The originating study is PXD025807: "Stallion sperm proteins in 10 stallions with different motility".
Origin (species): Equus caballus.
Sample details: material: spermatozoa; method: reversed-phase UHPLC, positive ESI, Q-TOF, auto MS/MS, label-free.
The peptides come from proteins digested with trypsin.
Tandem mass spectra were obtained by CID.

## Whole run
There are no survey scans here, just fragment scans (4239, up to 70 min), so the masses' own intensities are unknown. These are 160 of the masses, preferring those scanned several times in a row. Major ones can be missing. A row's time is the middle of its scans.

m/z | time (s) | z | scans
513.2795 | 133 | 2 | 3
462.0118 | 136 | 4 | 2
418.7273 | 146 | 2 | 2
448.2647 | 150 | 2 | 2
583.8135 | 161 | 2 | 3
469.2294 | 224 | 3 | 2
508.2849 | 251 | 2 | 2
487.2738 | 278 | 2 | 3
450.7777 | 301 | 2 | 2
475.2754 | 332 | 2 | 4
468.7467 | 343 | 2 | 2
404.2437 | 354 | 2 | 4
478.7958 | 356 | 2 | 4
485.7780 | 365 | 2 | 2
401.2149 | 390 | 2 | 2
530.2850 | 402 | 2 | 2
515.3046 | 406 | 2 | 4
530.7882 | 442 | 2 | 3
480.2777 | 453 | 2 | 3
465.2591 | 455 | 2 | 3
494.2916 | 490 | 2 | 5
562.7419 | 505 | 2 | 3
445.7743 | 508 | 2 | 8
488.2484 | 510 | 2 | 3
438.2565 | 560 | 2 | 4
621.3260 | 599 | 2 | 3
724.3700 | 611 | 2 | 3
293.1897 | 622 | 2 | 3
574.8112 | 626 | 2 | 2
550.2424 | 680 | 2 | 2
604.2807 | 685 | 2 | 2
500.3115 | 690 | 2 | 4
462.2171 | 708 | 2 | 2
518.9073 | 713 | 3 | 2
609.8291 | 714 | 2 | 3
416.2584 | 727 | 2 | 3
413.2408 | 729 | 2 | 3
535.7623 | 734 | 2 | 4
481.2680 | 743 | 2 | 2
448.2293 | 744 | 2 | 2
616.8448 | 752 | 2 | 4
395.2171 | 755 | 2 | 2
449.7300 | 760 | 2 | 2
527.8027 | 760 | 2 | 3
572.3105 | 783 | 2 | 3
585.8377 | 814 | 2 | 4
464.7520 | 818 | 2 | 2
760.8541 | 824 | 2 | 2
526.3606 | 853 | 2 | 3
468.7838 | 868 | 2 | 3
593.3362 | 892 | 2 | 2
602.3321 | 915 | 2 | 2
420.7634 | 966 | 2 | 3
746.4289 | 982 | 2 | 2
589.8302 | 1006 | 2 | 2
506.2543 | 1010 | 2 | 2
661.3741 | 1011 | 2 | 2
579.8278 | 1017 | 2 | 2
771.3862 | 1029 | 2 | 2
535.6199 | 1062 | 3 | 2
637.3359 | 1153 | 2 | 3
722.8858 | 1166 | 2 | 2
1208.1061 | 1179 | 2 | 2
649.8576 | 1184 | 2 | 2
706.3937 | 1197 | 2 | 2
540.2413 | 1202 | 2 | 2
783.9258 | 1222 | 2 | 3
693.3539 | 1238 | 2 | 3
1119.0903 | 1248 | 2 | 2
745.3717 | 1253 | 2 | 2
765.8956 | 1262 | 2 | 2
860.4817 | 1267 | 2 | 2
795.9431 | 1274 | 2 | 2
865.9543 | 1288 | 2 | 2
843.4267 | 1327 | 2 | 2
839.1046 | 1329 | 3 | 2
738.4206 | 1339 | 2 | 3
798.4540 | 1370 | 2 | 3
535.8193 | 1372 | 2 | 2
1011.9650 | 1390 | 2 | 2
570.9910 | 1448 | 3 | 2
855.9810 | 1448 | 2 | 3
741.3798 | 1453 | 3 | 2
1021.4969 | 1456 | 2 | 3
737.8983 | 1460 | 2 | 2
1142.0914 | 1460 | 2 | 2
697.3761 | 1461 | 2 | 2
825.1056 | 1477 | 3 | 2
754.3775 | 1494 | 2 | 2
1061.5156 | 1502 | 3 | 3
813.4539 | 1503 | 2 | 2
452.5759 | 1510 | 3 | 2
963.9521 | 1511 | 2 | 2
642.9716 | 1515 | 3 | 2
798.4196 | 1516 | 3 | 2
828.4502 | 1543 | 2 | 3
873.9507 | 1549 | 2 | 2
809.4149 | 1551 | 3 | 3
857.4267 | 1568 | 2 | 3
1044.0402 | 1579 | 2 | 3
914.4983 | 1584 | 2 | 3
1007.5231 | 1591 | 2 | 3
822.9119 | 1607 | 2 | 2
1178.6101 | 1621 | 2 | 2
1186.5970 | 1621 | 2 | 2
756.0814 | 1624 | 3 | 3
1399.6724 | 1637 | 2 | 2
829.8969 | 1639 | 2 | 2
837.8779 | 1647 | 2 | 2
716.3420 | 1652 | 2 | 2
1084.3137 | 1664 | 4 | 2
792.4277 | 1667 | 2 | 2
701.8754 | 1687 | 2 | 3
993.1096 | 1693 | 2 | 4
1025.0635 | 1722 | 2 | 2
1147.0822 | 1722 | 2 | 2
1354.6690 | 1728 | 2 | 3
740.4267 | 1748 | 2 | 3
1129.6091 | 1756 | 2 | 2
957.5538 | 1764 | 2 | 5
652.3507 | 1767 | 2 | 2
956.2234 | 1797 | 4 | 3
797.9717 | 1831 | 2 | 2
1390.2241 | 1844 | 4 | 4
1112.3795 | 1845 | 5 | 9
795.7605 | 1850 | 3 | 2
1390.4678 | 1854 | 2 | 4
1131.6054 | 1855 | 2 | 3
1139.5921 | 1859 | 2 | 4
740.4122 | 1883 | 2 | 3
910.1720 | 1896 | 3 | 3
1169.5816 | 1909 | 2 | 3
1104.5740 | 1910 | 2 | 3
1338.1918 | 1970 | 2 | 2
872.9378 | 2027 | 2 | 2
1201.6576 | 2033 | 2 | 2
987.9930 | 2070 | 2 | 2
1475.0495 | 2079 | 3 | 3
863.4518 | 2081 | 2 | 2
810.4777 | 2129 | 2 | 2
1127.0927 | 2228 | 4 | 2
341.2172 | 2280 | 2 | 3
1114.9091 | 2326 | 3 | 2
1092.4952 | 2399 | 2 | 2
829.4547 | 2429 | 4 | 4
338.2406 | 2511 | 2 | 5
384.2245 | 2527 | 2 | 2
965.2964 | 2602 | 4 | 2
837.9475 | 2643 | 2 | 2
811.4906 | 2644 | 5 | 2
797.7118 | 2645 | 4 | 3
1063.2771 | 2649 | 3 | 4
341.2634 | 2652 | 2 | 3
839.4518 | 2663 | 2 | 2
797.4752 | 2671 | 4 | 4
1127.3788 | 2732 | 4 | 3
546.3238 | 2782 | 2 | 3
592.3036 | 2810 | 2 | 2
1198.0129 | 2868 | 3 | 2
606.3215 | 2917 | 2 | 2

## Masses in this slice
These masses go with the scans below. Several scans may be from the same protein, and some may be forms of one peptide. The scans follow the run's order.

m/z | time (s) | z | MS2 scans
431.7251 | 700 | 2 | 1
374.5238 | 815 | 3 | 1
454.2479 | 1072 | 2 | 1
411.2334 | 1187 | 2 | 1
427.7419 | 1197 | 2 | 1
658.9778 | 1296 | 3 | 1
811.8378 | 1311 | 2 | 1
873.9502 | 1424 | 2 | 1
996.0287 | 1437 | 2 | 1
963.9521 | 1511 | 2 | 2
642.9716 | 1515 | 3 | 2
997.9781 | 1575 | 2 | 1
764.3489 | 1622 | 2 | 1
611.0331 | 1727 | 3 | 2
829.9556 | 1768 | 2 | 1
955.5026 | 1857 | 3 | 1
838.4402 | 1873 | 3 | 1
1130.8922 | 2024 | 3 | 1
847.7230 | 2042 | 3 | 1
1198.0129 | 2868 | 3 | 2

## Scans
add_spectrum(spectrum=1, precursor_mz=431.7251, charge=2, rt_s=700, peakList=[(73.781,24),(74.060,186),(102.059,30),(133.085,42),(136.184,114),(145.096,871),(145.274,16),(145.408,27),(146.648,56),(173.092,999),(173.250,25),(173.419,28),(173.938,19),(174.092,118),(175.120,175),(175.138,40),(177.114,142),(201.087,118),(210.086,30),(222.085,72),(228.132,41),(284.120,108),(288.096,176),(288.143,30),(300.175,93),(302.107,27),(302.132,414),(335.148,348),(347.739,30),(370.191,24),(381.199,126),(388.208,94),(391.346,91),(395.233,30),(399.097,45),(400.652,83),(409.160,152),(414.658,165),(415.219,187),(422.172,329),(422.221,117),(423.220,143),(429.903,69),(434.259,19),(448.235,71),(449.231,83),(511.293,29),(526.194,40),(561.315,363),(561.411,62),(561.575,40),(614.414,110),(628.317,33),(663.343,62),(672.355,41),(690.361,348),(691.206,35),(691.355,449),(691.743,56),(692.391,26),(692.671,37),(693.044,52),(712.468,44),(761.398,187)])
Peak annotations:
175.120  y1 +R
335.148  y2 +C[+57.0215]
448.235  y3 +L
561.315  y4 +L
690.361  y5 +E
761.398  y6 +A
381.199  y6²⁺
173.092  b2 +TA
302.132  b3 +E
415.219  b4 +L
672.355  y5-H2O
284.120  b3-H2O
74.060  a1
145.096  a2
423.220  precursor-NH3²⁺
201.087  int(AE)
ID: TAELLC[+57.0215]R (near certain, 99%)
From: glycerol kinase (GK2, F6UEE0)

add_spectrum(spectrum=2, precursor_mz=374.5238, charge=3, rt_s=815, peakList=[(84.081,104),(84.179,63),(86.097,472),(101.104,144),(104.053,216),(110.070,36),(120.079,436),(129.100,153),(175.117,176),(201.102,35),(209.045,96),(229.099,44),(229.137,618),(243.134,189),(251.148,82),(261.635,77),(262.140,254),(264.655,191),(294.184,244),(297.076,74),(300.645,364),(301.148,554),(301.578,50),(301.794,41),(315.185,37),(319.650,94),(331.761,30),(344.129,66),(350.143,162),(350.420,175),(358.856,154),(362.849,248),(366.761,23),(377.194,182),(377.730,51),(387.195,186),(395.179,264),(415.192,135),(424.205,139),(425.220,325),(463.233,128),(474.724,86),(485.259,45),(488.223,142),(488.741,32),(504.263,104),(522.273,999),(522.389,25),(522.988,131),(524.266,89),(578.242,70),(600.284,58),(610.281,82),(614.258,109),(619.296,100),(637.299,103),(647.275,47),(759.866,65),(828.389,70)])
Peak annotations:
294.184  y2 +FK
425.220  y3 +M
522.273  y4 +P
637.299  y5 +D
251.148  b2 +HL
485.259  b4 +PH
243.134  b4²⁺
600.284  b5 +D
300.645  b5²⁺
828.389  b7 +PM
488.223  b8²⁺ +F
129.100  y1-H2O
504.263  y4-H2O
619.296  y5-H2O
229.099  int(PM)
344.129  int(DPM)
350.143  int(PHD)
84.081  Imm-K-NH3
86.097  Imm-L/I
104.053  Imm-M
110.070  Imm-H
120.079  Imm-F
ID: HLPHDPMFK (near certain, 99%)
From: Citrate synthase (CS, F6XMS1)

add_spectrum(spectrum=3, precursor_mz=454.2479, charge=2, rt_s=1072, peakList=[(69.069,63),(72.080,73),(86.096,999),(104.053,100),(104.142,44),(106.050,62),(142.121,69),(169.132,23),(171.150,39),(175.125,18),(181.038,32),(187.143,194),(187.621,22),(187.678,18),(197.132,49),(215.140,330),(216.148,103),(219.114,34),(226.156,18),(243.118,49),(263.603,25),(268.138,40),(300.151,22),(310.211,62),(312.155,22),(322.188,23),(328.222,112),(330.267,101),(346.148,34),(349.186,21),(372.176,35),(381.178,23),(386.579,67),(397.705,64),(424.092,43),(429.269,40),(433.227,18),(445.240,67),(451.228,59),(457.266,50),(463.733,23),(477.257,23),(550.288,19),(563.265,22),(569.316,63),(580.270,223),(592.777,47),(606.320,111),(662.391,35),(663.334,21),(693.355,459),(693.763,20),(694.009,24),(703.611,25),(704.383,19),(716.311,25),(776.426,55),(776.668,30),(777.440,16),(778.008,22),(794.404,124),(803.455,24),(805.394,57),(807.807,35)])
Peak annotations:
322.188  y2 +FR
451.228  y3 +E
580.270  y4 +E
693.355  y5 +I
794.404  y6 +T
397.705  y6²⁺
215.140  b2 +IT
328.222  b3 +I
457.266  b4 +E
197.132  b2-H2O
310.211  b3-H2O
187.143  a2
429.269  a4
445.240  precursor-H2O²⁺
372.176  int(IEE)
86.096  Imm-L/I
ID: ITIEEFR (very likely, 95%)
From: Phosphoinositide phospholipase C (PLCZ1, A0A0B4KE72)

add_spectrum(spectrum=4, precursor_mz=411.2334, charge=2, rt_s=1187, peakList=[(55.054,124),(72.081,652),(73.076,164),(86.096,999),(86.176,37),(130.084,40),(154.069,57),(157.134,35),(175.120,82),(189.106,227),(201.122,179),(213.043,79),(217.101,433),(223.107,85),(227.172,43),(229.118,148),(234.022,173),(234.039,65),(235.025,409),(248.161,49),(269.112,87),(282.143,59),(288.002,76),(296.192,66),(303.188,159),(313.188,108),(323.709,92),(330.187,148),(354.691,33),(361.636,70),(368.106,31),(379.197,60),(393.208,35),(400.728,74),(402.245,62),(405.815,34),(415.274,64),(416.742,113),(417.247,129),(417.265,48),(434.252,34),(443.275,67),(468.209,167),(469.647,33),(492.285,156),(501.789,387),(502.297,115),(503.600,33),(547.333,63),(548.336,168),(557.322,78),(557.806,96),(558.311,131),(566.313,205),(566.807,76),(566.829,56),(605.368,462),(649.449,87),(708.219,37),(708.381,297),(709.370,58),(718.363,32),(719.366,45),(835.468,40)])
Peak annotations:
248.161  y2 +TK
379.197  y3 +M
492.285  y4 +I
605.368  y5 +L
303.188  y5²⁺
708.381  y6 +C
354.691  y6²⁺
217.101  b2 +LC
330.187  b3 +L
443.275  b4 +I
130.084  y1-NH3
189.106  a2
415.274  a4
86.096  Imm-L/I
ID: LCLIMTK (very likely, 90%)
From: A-kinase anchoring protein 4 (AKAP4, F6Y5Z4)

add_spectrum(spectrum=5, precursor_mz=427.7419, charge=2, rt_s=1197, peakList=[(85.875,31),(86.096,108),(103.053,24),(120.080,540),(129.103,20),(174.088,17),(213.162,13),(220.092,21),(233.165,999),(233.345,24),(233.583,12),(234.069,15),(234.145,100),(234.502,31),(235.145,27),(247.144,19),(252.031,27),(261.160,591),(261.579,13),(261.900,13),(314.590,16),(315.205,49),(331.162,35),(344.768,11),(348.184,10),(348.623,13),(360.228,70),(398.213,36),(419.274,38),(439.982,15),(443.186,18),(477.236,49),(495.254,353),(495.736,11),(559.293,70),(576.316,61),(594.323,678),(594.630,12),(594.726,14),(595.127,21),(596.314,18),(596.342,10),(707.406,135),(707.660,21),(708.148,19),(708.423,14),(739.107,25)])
Peak annotations:
234.145  y2 +SK
348.184  y3 +N
495.254  y4 +F
594.323  y5 +V
707.406  y6 +L
261.160  b2 +FL
360.228  b3 +V
129.103  y1-H2O
331.162  y3-NH3
576.316  y5-H2O
233.165  a2
247.144  int(VF)
86.096  Imm-L/I
120.080  Imm-F
ID: FLVFNSK (near certain, 99%)
From: glycerol kinase (GK2, F6UEE0)

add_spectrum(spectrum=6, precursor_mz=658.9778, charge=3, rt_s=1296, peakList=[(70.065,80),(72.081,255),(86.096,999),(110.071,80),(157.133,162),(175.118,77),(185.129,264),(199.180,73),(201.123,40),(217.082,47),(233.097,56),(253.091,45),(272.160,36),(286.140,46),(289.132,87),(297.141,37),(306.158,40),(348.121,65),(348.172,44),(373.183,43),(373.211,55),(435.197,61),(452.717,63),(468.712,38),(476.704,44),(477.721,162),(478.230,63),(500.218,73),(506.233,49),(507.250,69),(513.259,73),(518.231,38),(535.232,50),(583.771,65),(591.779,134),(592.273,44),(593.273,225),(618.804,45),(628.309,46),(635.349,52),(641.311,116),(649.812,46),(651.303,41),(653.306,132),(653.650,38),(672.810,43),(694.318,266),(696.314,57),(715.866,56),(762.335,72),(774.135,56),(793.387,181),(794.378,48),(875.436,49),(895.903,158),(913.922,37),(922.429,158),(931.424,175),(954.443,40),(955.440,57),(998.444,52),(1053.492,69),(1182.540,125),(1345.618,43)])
Peak annotations:
175.118  y1 +R
306.158  y2 +M
435.197  y3 +E
506.233  y4 +A
593.273  y5 +S
297.141  y5²⁺
694.318  y6 +T
793.387  y7 +V
922.429  y8 +E
672.810  y12²⁺
895.903  y16²⁺
931.424  y17²⁺ +A
185.129  b2 +IA
272.160  b3 +S
954.443  b9
477.721  b9²⁺
1053.492  b10 +V
1182.540  b11 +E
591.779  b11²⁺
641.311  b12²⁺ +V
289.132  y2-NH3
452.717  y8-H2O²⁺
468.712  b9-H2O²⁺
157.133  a2
653.306  precursor-NH3³⁺
201.123  int(VT)
217.082  int(SE)
253.091  int(HD)
286.140  int(DAV)
348.121  int(SEM)
72.081  Imm-V
86.096  Imm-L/I
110.071  Imm-H
ID: IASEMVHDAVEVTSAEMR (near certain, 99%)
From: A-kinase anchoring protein 4 (AKAP4, F6Y5Z4)

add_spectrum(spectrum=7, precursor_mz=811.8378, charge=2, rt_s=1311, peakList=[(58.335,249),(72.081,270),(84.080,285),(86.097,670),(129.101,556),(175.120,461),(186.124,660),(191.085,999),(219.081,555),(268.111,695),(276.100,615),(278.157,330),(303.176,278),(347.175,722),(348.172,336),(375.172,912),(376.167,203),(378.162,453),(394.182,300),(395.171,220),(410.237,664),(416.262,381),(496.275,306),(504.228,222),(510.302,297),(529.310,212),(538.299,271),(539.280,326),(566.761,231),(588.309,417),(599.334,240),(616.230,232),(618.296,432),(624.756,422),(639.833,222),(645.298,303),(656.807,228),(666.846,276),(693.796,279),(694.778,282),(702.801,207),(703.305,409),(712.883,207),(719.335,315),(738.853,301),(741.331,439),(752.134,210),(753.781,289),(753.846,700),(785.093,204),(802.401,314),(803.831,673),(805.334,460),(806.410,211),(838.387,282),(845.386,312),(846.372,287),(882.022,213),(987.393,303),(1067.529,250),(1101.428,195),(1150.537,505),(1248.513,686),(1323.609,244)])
Peak annotations:
175.120  y1 +R
303.176  y2 +Q
416.262  y3 +L
588.309  y5 +GD
987.393  y8 +TS[+79.9663]M
1101.428  y9 +N
1248.513  y10 +F
624.756  y10²⁺
702.801  y12²⁺ +GV
219.081  b2 +SM
276.100  b3 +G
375.172  b4 +V
1150.537  y10-H3PO4
693.796  y12-H2O²⁺
719.335  y13-H3PO4²⁺
504.228  b5-H2O
191.085  a2
347.175  a4
72.081  Imm-V
86.097  Imm-L/I
ID: SMGVFNTS[+79.9663]MGDLQR (likely, 75%); alternatively SMGVFNT[+79.9663]SMGDLQR (long shot, 20%)
Localization is not certain.
From: Golgi associated RAB2B interactor family member 3 (GARIN3, A0A9L0SY79)

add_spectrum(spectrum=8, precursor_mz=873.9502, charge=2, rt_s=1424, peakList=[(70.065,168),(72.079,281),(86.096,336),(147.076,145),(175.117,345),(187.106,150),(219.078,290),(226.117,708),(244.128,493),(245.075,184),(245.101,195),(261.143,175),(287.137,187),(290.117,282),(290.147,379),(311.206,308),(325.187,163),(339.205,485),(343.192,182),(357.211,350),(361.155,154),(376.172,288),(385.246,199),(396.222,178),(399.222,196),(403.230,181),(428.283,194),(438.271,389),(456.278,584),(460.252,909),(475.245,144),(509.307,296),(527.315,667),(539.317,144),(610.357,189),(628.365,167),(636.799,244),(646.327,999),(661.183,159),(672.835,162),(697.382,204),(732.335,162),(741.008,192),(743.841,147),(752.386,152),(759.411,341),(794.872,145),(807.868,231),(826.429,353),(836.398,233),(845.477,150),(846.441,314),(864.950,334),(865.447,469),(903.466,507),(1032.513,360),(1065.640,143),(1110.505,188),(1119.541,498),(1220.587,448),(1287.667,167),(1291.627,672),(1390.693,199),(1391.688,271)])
Peak annotations:
175.117  y1 +R
290.147  y2 +D
403.230  y3 +L
460.252  y4 +G
646.327  y5 +W
759.411  y6 +L
846.441  y7 +S
903.466  y8 +G
1032.513  y9 +E
1119.541  y10 +S
1220.587  y11 +T
1291.627  y12 +A
1390.693  y13 +V
752.386  y14²⁺ +I
244.128  b3 +AAT
357.211  b4 +I
456.278  b5 +V
527.315  b6 +A
628.365  b7 +T
1287.667  b13
226.117  b3-H2O
339.205  b4-H2O
438.271  b5-H2O
509.307  b6-H2O
610.357  b7-H2O
697.382  b8-H2O
826.429  b9-H2O
428.283  a5
864.950  precursor-H2O²⁺
865.447  precursor-NH3²⁺
385.246  int(ATIV)
72.079  Imm-V
86.096  Imm-L/I
1391.688  y13 M+1
ID: AATIVATSEGSLWGLDR (near certain, 99%)
From: cAMP-dependent protein kinase type II-alpha regulatory subunit (PRKAR2A, A0A3Q2GUY5)
Probable co-eluting peptide: SMAASGNLGHTPFVDEL/2 at m/z 873.41, with b2 219.078, y2 261.143, b3 290.117, b4 361.155, y3 376.172, b8 732.335

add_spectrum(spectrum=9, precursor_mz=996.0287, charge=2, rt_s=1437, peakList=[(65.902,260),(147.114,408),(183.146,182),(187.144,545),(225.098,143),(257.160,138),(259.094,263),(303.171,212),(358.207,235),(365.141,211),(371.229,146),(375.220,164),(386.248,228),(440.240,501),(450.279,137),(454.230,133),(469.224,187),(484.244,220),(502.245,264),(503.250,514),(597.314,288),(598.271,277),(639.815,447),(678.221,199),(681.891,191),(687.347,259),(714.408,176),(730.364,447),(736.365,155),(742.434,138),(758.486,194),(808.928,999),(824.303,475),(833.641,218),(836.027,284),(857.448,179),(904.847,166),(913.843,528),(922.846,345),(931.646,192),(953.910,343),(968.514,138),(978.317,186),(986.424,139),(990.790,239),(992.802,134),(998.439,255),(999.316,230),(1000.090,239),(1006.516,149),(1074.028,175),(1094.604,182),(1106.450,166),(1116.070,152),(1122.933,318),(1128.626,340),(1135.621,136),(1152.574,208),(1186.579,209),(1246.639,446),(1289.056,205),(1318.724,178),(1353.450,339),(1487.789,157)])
Peak annotations:
147.114  y1 +K
375.220  y3 +EV
714.408  y6 +PIE
1006.516  y8 +YE
502.245  b5
857.448  b8 +IIE
1487.789  b13
808.928  b14²⁺ +E
1246.639  y10-NH3
484.244  b5-H2O
597.314  b6-H2O
968.514  b9-NH3
187.144  a2
371.229  int(IEK)
503.250  int(YEPI)
ID: TIASEIIEKYEPIEEVK (very likely, 90%)
From: Phosphoinositide phospholipase C (PLCZ1, A0A0B4KE72)

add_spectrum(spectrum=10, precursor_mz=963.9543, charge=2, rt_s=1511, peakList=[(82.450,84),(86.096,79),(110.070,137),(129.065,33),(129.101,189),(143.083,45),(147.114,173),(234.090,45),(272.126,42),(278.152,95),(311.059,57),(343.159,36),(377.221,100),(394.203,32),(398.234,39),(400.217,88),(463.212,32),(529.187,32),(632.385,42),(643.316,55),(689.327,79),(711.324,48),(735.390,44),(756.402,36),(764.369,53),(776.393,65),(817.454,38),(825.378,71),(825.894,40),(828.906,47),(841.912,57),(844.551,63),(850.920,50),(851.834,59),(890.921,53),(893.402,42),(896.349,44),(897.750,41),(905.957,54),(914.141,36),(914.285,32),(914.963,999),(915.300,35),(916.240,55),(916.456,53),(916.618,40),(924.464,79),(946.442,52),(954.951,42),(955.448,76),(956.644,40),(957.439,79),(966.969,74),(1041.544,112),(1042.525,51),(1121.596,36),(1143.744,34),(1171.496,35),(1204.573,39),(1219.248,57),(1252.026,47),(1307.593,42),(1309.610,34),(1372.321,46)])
Peak annotations:
147.114  y1 +K
278.152  y2 +M
377.221  y3 +V
643.316  y5 +HE
756.402  y6 +L
1041.544  y9 +GDL
1307.593  y11 +S[+79.9663]V
143.083  b2 +AA
272.126  b3 +E
400.217  b4 +K
1171.496  b11
711.324  b13²⁺ +LH
825.378  b15²⁺ +EV
129.101  y1-H2O
689.327  b7-H3PO4
776.393  b15-H3PO4²⁺
841.912  b16-H3PO4²⁺
914.963  precursor-H3PO4²⁺
954.951  precursor-H2O²⁺
955.448  precursor-NH3²⁺
86.096  Imm-L/I
110.070  Imm-H
ID: AAEKGYS[+79.9663]VGDLLHEVMK (very likely, 95%)
From: A-kinase anchoring protein 4 (AKAP4, F6Y5Z4)

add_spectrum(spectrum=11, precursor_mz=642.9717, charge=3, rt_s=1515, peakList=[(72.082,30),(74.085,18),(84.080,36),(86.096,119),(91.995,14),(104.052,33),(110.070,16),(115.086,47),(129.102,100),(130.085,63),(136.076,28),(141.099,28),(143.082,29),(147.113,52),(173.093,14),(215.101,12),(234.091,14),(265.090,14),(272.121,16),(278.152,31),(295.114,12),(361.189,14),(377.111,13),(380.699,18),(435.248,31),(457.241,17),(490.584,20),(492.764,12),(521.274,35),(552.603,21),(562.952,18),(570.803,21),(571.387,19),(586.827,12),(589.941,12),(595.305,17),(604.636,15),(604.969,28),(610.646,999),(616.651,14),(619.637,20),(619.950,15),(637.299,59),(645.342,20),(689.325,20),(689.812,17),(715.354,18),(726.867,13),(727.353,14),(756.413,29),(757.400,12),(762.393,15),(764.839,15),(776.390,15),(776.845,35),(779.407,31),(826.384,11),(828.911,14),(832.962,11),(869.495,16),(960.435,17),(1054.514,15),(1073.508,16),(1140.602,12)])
The same neutral mass as scan 10, at another charge and at about the same time. The peaks in common include scan 10's b2, b3, y1, y2 and y6.
Peak annotations:
147.113  y1 +K
278.152  y2 +M
756.413  y6
869.495  y7 +L
435.248  y7²⁺
492.764  y8²⁺ +D
521.274  y9²⁺ +G
1140.602  y10 +V
570.803  y10²⁺
552.603  y14³⁺
143.082  b2 +AA
272.121  b3 +E
457.241  b5 +KG
129.102  y1-H2O
130.085  y1-NH3
715.354  y13-H3PO4²⁺
779.407  y14-H3PO4²⁺
689.325  b7-H3PO4
960.435  b10-H3PO4
1073.508  b11-H3PO4
726.867  b14-H3PO4²⁺
776.390  b15-H3PO4²⁺
115.086  a2
637.299  precursor-NH3³⁺
72.082  Imm-V
84.080  Imm-K-NH3
86.096  Imm-L/I
104.052  Imm-M
110.070  Imm-H
136.076  Imm-Y
ID: AAEKGYS[+79.9663]VGDLLHEVMK (near certain, 99%)
From: A-kinase anchoring protein 4 (AKAP4, F6Y5Z4)

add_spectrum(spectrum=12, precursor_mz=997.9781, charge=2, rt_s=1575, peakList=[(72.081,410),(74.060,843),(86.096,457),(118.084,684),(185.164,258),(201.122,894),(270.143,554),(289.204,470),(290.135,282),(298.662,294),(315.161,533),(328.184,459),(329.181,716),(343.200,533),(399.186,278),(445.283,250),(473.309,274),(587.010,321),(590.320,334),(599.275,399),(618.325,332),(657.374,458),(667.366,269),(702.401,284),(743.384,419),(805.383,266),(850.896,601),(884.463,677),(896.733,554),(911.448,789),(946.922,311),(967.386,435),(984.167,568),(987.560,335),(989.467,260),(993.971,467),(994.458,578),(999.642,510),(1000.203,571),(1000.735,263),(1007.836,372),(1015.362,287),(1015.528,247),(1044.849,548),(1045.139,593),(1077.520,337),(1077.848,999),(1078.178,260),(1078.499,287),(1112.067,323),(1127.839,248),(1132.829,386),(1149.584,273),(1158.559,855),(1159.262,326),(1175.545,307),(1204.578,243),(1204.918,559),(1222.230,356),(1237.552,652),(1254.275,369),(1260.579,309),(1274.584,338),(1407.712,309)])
Peak annotations: no ion series assigned
ID: no peptide assigned

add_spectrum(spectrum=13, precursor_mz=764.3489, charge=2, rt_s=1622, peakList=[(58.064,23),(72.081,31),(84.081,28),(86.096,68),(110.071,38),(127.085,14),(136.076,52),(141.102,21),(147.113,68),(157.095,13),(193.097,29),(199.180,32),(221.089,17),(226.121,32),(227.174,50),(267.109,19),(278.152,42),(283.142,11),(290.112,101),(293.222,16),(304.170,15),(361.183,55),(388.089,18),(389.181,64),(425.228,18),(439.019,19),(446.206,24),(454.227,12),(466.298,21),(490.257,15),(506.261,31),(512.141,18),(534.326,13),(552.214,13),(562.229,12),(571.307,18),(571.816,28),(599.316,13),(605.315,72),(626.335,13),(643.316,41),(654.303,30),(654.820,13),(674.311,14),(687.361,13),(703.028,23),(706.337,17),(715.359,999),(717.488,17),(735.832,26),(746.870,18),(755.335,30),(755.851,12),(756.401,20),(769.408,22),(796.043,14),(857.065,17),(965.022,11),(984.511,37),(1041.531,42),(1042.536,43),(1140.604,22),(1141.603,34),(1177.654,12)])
Relative to scan 11, this peptide measures about 399.21 Da lighter. The peaks in common include scan 11's y1, y2, y6 and y10.
Peak annotations:
147.113  y1 +K
278.152  y2 +M
506.261  y4 +EV
643.316  y5 +H
756.401  y6 +L
984.511  y8 +DL
1041.531  y9 +G
1140.604  y10 +V
654.303  y11²⁺ +S[+79.9663]
735.832  y12²⁺ +Y
221.089  b2 +GY
388.089  b3 +S[+79.9663]
605.315  y11-H3PO4²⁺
290.112  b3-H3PO4
389.181  b4-H3PO4
446.206  b5-H3PO4
674.311  b7-H3PO4
193.097  a2
715.359  precursor-H3PO4²⁺
755.335  precursor-H2O²⁺
157.095  int(VG)
199.180  int(LL-CO)
227.174  int(LL)
267.109  int(HE)
72.081  Imm-V
84.081  Imm-K-NH3
86.096  Imm-L/I
110.071  Imm-H
136.076  Imm-Y
1042.536  y9 M+1
ID: GYS[+79.9663]VGDLLHEVMK (near certain, 99%)
From: A-kinase anchoring protein 4 (AKAP4, F6Y5Z4)

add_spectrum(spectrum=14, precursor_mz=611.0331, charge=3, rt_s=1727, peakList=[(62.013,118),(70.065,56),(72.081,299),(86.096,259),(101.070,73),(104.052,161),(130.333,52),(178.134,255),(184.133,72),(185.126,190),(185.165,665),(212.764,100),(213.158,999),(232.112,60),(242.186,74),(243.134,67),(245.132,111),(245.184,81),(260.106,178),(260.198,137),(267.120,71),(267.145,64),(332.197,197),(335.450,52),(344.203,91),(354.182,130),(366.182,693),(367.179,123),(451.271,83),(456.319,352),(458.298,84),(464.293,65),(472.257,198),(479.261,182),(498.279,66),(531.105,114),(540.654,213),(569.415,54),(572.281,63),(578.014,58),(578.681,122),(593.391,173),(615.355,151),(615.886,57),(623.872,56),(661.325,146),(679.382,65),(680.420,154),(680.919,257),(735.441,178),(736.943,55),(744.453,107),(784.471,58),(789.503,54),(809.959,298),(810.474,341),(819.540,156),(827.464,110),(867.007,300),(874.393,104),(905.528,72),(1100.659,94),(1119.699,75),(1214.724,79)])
Peak annotations:
260.198  y2 +IK
456.319  y4 +PV
819.540  y7 +LHI
623.872  y11²⁺
680.420  y12²⁺ +L
744.453  y13²⁺ +Q
809.959  y14²⁺ +M
213.158  b2 +VL
344.203  b3 +M
472.257  b4 +Q
242.186  y2-H2O
458.298  y8-NH3²⁺
615.355  y11-NH3²⁺
735.441  y13-H2O²⁺
679.382  b12-H2O²⁺
185.165  a2
232.112  int(MQ-CO)
245.132  int(LM)
260.106  int(MQ)
479.261  int(DILH)
70.065  Imm-P
72.081  Imm-V
86.096  Imm-L/I
101.070  Imm-Q
104.052  Imm-M
ID: VLMQLQADILHIPVIK (very likely, 90%)
From: glycerol kinase (GK2, F6UEE0)

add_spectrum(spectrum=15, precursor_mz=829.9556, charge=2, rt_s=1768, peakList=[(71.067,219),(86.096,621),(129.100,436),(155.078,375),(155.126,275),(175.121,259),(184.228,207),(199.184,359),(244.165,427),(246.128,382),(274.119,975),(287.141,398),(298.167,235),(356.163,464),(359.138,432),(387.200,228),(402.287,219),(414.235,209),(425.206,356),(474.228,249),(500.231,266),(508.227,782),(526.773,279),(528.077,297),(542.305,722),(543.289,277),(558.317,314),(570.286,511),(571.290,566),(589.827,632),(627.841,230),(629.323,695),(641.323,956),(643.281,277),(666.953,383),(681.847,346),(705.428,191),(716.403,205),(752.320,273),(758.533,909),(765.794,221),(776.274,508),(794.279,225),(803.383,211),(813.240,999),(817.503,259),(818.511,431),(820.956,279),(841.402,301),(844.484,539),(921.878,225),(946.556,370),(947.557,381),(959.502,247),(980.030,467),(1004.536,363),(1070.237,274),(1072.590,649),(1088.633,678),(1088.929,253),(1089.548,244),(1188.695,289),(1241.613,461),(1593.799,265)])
Peak annotations:
175.121  y1 +R
716.403  y6
844.484  y7 +K
959.502  y8 +D
1072.590  y9 +I
274.119  b2 +SW
387.200  b3 +L
474.228  b4 +S
414.235  y7-NH3²⁺
627.841  y11-H2O²⁺
1241.613  b11-NH3
246.128  a2
820.956  precursor-H2O²⁺
86.096  Imm-L/I
ID: SWLSIIDKGEELLR (near certain, 99%)
From: Tetratricopeptide repeat domain 39D (TTC39D, F6WXM7)

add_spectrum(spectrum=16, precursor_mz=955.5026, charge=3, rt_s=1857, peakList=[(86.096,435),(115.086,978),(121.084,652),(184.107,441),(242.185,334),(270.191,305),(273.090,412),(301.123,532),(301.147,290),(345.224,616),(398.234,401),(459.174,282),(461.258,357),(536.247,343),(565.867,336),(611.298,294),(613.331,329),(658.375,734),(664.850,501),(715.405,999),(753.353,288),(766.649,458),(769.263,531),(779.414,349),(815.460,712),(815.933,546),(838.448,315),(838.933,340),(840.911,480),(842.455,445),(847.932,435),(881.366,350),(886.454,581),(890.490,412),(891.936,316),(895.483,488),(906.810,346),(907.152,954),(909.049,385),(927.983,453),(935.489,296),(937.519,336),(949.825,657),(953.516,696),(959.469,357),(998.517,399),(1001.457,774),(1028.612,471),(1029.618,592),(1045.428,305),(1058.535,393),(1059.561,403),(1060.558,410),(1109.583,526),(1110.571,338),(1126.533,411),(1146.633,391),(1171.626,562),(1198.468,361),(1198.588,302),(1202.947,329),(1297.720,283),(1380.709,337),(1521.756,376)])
Peak annotations:
345.224  y3 +VAR
715.405  y7
959.469  y9 +DE
1058.535  y10 +V
1171.626  y11 +L
242.185  b2 +KL
658.375  b6
953.516  b19²⁺
927.983  y19-NH3²⁺
838.933  b17-NH3²⁺
949.825  precursor-NH3³⁺
301.147  int(GAAT)
86.096  Imm-L/I
ID: KLDSLTTSFGFPVGAATLVDEVGVDVAR (very likely, 90%)
From: Trifunctional enzyme subunit alpha, mitochondrial (HADHA, F6TVY8)

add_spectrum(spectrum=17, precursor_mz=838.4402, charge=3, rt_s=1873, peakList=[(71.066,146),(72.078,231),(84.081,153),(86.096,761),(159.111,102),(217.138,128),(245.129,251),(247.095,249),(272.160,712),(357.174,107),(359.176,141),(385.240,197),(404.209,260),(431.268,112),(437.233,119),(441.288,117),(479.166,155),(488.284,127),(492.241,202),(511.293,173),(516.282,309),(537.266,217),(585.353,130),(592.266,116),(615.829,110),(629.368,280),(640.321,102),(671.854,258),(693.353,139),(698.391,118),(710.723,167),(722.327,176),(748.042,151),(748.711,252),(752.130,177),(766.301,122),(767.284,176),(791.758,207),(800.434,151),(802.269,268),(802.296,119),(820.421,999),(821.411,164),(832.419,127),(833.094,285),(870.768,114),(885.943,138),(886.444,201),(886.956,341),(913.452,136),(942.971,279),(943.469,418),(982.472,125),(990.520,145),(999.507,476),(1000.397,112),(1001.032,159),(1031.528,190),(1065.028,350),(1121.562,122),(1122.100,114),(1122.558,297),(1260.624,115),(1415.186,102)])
Peak annotations:
800.434  y6
820.421  y15²⁺
885.943  y16²⁺ +M
942.971  y17²⁺ +N
999.507  y18²⁺ +L
1065.028  y19²⁺ +M
1121.562  y20²⁺ +L
272.160  b3 +TGI
385.240  b4 +L
516.282  b5 +M
629.368  b6 +L
990.520  y18-H2O²⁺
913.452  b9-H2O
832.419  precursor-H2O³⁺
359.176  int(MLN)
72.078  Imm-V
86.096  Imm-L/I
886.444  y16²⁺ M+1
943.469  y17²⁺ M+1
ID: TGILMLNMGGPETLGEVHDFLLR (very likely, 90%)
From: Ferrochelatase (FECH, A0A3Q2HXM8)

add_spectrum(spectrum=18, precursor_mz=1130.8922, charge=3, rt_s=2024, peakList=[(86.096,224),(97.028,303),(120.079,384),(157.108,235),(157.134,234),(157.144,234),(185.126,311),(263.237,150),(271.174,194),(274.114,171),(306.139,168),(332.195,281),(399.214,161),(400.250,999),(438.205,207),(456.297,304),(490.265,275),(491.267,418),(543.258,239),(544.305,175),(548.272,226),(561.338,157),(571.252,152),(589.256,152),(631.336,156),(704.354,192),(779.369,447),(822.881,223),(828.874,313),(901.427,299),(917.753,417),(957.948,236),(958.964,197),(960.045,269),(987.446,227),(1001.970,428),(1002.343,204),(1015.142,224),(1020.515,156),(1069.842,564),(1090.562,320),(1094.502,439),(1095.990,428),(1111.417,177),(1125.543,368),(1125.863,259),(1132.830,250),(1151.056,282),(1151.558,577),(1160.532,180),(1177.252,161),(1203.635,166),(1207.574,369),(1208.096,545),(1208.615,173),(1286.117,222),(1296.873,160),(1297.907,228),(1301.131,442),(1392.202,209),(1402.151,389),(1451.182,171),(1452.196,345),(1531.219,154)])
Peak annotations:
548.272  y5
1160.532  y10
901.427  y18²⁺
957.948  y19²⁺ +L
1094.502  y21²⁺ +WS
1151.056  y22²⁺ +I
1207.574  y23²⁺ +L
1451.182  y27²⁺
185.126  b2 +AL
332.195  b3 +F
490.265  b5 +GT
704.354  b7 +VD
1090.562  b10 +SWL
1203.635  b11 +I
157.108  y1-H2O
157.134  a2
86.096  Imm-L/I
120.079  Imm-F
1151.558  y22²⁺ M+1
ID: ALFGTVDSWLIWSLTGGVNGGVHC[+57.0215]TDVTNASR (very likely, 90%)
From: glycerol kinase (GK2, F6UEE0)

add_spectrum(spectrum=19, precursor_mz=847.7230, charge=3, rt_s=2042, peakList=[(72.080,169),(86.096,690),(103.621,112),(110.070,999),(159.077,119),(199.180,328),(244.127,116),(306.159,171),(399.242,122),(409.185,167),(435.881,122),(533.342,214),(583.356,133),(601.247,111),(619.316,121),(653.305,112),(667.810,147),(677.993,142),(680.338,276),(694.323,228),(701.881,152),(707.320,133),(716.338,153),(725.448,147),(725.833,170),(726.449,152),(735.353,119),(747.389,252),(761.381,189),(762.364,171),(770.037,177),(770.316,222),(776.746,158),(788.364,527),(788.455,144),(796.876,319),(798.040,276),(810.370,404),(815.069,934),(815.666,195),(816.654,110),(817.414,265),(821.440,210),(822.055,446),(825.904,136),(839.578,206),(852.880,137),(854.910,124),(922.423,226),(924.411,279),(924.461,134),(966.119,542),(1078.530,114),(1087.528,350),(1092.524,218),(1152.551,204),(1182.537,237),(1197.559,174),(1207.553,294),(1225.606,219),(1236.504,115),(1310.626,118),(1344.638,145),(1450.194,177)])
Relative to scan 6, the neutral mass is about 566.24 Da heavier. Recurring here: that scan's y2, y6 and y8.
Peak annotations:
306.159  y2 +MR
694.323  y6
922.423  y8 +EV
1092.524  y10 +AV
1207.553  y11 +D
1344.638  y12 +H
159.077  b2 +SA
680.338  b6
1197.559  b11
667.810  b12²⁺ +H
810.370  b15²⁺ +DAV
761.381  b15-H3PO4²⁺
825.904  b16-H3PO4²⁺
815.069  precursor-H3PO4³⁺
409.185  int(LS[+79.9663]K)
72.080  Imm-V
86.096  Imm-L/I
110.070  Imm-H
ID: SALS[+79.9663]KIASEMVHDAVEVTSAEMR (likely, 65%); alternatively S[+79.9663]ALSKIASEMVHDAVEVTSAEMR (long shot, 10%)
Localization is not certain.
From: A-kinase anchoring protein 4 (AKAP4, F6Y5Z4), if the peptide is right

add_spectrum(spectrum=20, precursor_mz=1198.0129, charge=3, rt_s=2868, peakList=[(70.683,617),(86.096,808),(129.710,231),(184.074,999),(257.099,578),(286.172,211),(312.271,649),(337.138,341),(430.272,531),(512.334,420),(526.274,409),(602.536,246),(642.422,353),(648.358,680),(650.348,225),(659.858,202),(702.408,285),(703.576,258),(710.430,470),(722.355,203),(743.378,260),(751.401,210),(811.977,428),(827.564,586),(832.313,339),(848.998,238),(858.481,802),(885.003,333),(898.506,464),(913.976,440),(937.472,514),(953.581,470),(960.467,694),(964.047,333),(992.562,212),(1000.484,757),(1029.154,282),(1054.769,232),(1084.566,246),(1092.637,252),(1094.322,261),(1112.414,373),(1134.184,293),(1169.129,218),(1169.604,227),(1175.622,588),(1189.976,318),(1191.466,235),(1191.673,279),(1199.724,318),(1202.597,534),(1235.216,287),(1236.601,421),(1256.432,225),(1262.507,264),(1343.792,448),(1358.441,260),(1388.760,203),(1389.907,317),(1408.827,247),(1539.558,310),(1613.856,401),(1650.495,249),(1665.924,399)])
Peak annotations:
722.355  y6
1665.924  y15
1343.792  y25²⁺
964.047  b18²⁺
992.562  b19²⁺ +G
898.506  b17-H2O²⁺
86.096  Imm-L/I
ID: MFGVSLRDPSLLLAITVIGVTVLLFTLKSMNSR (toss-up, 60%)
From: NADH-cytochrome b5 reductase (CYB5R2, A0A9L0TM57), if the peptide is right

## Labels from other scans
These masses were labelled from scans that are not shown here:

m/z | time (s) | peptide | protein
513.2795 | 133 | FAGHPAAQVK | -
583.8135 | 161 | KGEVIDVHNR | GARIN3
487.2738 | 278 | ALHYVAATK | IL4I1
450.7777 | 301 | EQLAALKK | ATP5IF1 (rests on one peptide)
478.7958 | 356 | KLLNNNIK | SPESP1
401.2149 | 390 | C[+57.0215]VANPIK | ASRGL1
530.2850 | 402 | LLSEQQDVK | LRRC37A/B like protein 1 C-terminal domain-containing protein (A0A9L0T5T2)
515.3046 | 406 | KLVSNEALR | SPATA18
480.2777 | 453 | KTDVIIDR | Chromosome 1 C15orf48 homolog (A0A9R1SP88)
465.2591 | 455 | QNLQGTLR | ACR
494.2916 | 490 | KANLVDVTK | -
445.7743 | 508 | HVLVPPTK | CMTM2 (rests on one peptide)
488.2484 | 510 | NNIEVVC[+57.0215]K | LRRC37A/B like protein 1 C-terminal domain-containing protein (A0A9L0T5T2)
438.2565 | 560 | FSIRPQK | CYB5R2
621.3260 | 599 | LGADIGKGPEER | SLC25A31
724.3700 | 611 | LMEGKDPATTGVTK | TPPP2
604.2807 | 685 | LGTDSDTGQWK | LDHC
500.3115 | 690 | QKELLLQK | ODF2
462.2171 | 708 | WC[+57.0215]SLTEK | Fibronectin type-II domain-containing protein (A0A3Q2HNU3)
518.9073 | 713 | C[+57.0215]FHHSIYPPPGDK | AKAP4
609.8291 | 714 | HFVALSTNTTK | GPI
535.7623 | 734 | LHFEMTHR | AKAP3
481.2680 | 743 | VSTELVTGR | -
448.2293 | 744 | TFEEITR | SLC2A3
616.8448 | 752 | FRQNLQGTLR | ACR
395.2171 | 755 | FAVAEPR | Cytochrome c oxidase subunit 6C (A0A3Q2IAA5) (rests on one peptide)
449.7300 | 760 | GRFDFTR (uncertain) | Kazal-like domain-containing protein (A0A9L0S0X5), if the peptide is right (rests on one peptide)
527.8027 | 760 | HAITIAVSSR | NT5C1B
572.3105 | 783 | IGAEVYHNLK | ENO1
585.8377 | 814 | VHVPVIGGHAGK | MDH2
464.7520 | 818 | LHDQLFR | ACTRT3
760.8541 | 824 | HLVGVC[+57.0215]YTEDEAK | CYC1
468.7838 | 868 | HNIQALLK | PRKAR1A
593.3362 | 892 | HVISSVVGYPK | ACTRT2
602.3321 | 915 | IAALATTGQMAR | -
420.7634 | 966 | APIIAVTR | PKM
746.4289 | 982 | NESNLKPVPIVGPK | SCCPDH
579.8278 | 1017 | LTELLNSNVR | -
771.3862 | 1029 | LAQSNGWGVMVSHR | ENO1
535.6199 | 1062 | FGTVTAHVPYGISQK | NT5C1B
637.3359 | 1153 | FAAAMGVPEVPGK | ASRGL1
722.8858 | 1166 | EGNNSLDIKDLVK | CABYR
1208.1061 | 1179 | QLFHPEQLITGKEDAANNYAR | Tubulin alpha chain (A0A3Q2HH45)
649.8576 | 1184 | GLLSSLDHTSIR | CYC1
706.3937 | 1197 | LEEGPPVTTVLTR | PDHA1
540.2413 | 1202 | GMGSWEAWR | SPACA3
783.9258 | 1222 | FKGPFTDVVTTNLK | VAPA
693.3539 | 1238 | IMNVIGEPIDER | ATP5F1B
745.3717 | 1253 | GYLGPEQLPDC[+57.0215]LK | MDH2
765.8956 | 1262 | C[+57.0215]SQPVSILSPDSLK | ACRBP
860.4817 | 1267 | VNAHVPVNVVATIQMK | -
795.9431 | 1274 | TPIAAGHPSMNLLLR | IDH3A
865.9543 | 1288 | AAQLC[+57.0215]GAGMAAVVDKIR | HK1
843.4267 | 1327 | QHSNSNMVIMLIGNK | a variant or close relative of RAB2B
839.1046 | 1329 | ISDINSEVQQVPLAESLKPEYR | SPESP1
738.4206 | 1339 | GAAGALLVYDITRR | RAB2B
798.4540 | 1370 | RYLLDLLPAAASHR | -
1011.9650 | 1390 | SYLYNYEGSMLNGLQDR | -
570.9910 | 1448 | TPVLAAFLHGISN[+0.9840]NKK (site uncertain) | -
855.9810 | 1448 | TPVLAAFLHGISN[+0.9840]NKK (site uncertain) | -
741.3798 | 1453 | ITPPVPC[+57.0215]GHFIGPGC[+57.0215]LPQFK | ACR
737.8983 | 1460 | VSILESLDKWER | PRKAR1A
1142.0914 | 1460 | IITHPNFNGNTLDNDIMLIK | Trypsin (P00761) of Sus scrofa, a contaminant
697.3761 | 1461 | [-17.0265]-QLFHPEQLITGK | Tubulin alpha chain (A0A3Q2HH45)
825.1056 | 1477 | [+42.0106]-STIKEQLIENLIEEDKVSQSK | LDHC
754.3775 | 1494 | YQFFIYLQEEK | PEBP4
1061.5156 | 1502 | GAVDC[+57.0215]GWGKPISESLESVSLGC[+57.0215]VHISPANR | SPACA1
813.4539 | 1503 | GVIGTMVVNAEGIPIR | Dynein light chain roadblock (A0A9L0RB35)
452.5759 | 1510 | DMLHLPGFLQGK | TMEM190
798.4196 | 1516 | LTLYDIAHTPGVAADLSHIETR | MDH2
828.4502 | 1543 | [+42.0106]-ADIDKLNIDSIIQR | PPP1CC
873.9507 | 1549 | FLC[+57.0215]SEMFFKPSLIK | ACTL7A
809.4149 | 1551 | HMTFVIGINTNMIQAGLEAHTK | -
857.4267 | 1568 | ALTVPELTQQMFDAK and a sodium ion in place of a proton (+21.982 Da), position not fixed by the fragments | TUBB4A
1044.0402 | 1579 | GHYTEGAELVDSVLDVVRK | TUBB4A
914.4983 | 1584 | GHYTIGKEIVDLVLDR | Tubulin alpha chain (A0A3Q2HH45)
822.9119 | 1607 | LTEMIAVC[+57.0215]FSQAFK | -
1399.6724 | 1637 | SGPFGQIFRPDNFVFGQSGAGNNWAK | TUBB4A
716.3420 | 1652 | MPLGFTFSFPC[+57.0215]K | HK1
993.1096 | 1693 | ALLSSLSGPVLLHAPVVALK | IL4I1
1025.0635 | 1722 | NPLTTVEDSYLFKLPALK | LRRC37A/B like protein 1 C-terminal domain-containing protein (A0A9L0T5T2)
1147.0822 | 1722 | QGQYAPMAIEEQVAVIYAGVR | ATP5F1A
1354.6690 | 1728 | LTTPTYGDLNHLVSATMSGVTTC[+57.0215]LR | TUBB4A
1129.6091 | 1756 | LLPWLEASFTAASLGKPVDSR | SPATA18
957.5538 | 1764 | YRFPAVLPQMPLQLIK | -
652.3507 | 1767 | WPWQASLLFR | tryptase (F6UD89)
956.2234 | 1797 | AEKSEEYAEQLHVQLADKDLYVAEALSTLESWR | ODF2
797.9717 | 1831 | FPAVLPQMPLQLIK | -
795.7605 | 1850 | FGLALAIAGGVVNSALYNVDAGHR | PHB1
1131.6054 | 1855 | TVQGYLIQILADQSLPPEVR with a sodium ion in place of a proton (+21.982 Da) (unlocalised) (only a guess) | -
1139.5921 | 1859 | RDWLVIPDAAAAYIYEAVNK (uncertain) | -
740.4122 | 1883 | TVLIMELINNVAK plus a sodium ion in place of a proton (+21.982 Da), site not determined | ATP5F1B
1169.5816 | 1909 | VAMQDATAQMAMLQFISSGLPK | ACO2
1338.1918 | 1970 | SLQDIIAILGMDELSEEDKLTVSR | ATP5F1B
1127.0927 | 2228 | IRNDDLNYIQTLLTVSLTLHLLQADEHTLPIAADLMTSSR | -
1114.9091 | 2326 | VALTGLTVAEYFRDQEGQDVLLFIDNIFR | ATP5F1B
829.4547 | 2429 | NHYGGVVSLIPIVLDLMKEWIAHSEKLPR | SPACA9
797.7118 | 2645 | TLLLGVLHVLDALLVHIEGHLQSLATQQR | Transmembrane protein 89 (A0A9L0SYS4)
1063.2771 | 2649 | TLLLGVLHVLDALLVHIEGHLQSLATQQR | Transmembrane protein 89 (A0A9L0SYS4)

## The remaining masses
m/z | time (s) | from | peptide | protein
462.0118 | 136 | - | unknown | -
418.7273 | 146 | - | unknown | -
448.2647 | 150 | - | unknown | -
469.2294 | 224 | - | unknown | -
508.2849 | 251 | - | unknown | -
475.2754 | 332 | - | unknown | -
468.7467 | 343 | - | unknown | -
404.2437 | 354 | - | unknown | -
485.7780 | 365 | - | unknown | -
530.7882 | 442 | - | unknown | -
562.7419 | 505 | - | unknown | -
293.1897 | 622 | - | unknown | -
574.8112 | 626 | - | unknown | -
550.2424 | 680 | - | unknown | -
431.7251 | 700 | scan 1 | TAELLC[+57.0215]R | GK2
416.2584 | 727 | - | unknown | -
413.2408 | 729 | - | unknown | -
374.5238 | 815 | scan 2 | HLPHDPMFK | Citrate synthase (F6XMS1)
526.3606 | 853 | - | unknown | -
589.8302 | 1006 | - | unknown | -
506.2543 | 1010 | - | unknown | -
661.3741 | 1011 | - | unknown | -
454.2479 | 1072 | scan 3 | ITIEEFR | PLCZ1
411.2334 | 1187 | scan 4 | LCLIMTK | AKAP4
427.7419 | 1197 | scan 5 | FLVFNSK | GK2
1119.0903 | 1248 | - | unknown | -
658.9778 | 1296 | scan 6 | IASEMVHDAVEVTSAEMR | AKAP4
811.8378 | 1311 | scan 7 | SMGVFNTS[+79.9663]MGDLQR (site uncertain) | GARIN3
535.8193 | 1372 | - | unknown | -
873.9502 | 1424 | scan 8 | AATIVATSEGSLWGLDR | PRKAR2A
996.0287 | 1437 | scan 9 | TIASEIIEKYEPIEEVK | PLCZ1
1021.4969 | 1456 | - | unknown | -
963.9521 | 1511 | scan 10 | AAEKGYS[+79.9663]VGDLLHEVMK | AKAP4
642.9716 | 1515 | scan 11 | AAEKGYS[+79.9663]VGDLLHEVMK | AKAP4
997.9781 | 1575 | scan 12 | unknown | -
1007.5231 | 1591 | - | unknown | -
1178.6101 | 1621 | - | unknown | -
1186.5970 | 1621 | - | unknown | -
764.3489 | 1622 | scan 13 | GYS[+79.9663]VGDLLHEVMK | AKAP4
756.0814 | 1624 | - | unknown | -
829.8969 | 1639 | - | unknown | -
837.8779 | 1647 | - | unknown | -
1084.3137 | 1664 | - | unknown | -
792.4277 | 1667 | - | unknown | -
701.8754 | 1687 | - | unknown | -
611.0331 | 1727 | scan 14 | VLMQLQADILHIPVIK | GK2
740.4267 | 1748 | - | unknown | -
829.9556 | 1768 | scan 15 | SWLSIIDKGEELLR | TTC39D
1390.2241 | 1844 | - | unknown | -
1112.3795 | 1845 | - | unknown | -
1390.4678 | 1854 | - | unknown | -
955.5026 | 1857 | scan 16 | KLDSLTTSFGFPVGAATLVDEVGVDVAR | HADHA
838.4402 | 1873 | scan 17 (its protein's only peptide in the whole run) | TGILMLNMGGPETLGEVHDFLLR | FECH (rests on one peptide)
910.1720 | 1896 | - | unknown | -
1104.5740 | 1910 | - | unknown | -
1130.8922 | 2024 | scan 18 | ALFGTVDSWLIWSLTGGVNGGVHC[+57.0215]TDVTNASR | GK2
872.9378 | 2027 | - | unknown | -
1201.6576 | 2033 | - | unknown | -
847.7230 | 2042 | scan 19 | SALS[+79.9663]KIASEMVHDAVEVTSAEMR (uncertain) | AKAP4, if the peptide is right
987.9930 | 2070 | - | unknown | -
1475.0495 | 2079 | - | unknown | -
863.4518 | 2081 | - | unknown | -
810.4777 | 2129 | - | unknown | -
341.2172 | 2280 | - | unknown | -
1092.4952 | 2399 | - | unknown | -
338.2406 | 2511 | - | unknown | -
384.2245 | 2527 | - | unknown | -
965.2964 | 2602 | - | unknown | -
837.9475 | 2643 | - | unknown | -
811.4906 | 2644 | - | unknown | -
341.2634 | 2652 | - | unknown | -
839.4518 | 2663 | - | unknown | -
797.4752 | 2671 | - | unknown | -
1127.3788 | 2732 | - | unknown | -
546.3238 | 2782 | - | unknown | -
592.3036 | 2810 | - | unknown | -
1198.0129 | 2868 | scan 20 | MFGVSLRDPSLLLAITVIGVTVLLFTLKSMNSR (uncertain) | CYB5R2, if the peptide is right
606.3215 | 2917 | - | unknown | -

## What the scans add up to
- Scans 1, 5, 14 and 18: 4 peptides of glycerol kinase (GK2, F6UEE0). These scans cover residues 25-38, 173-204 and 409-424 of its 529 residues.
- Scans 3 and 9: 2 peptides of Phosphoinositide phospholipase C (PLCZ1, A0A0B4KE72). These scans cover residues 55-61 and 108-124 of its 638 residues.
- Scans 4, 6, 10, 11 and 13: 4 peptides of A-kinase anchoring protein 4 (AKAP4, F6Y5Z4). These scans cover residues 262-279, 699-705 and 805-821 of its 848 residues. Scan 19 may belong here too.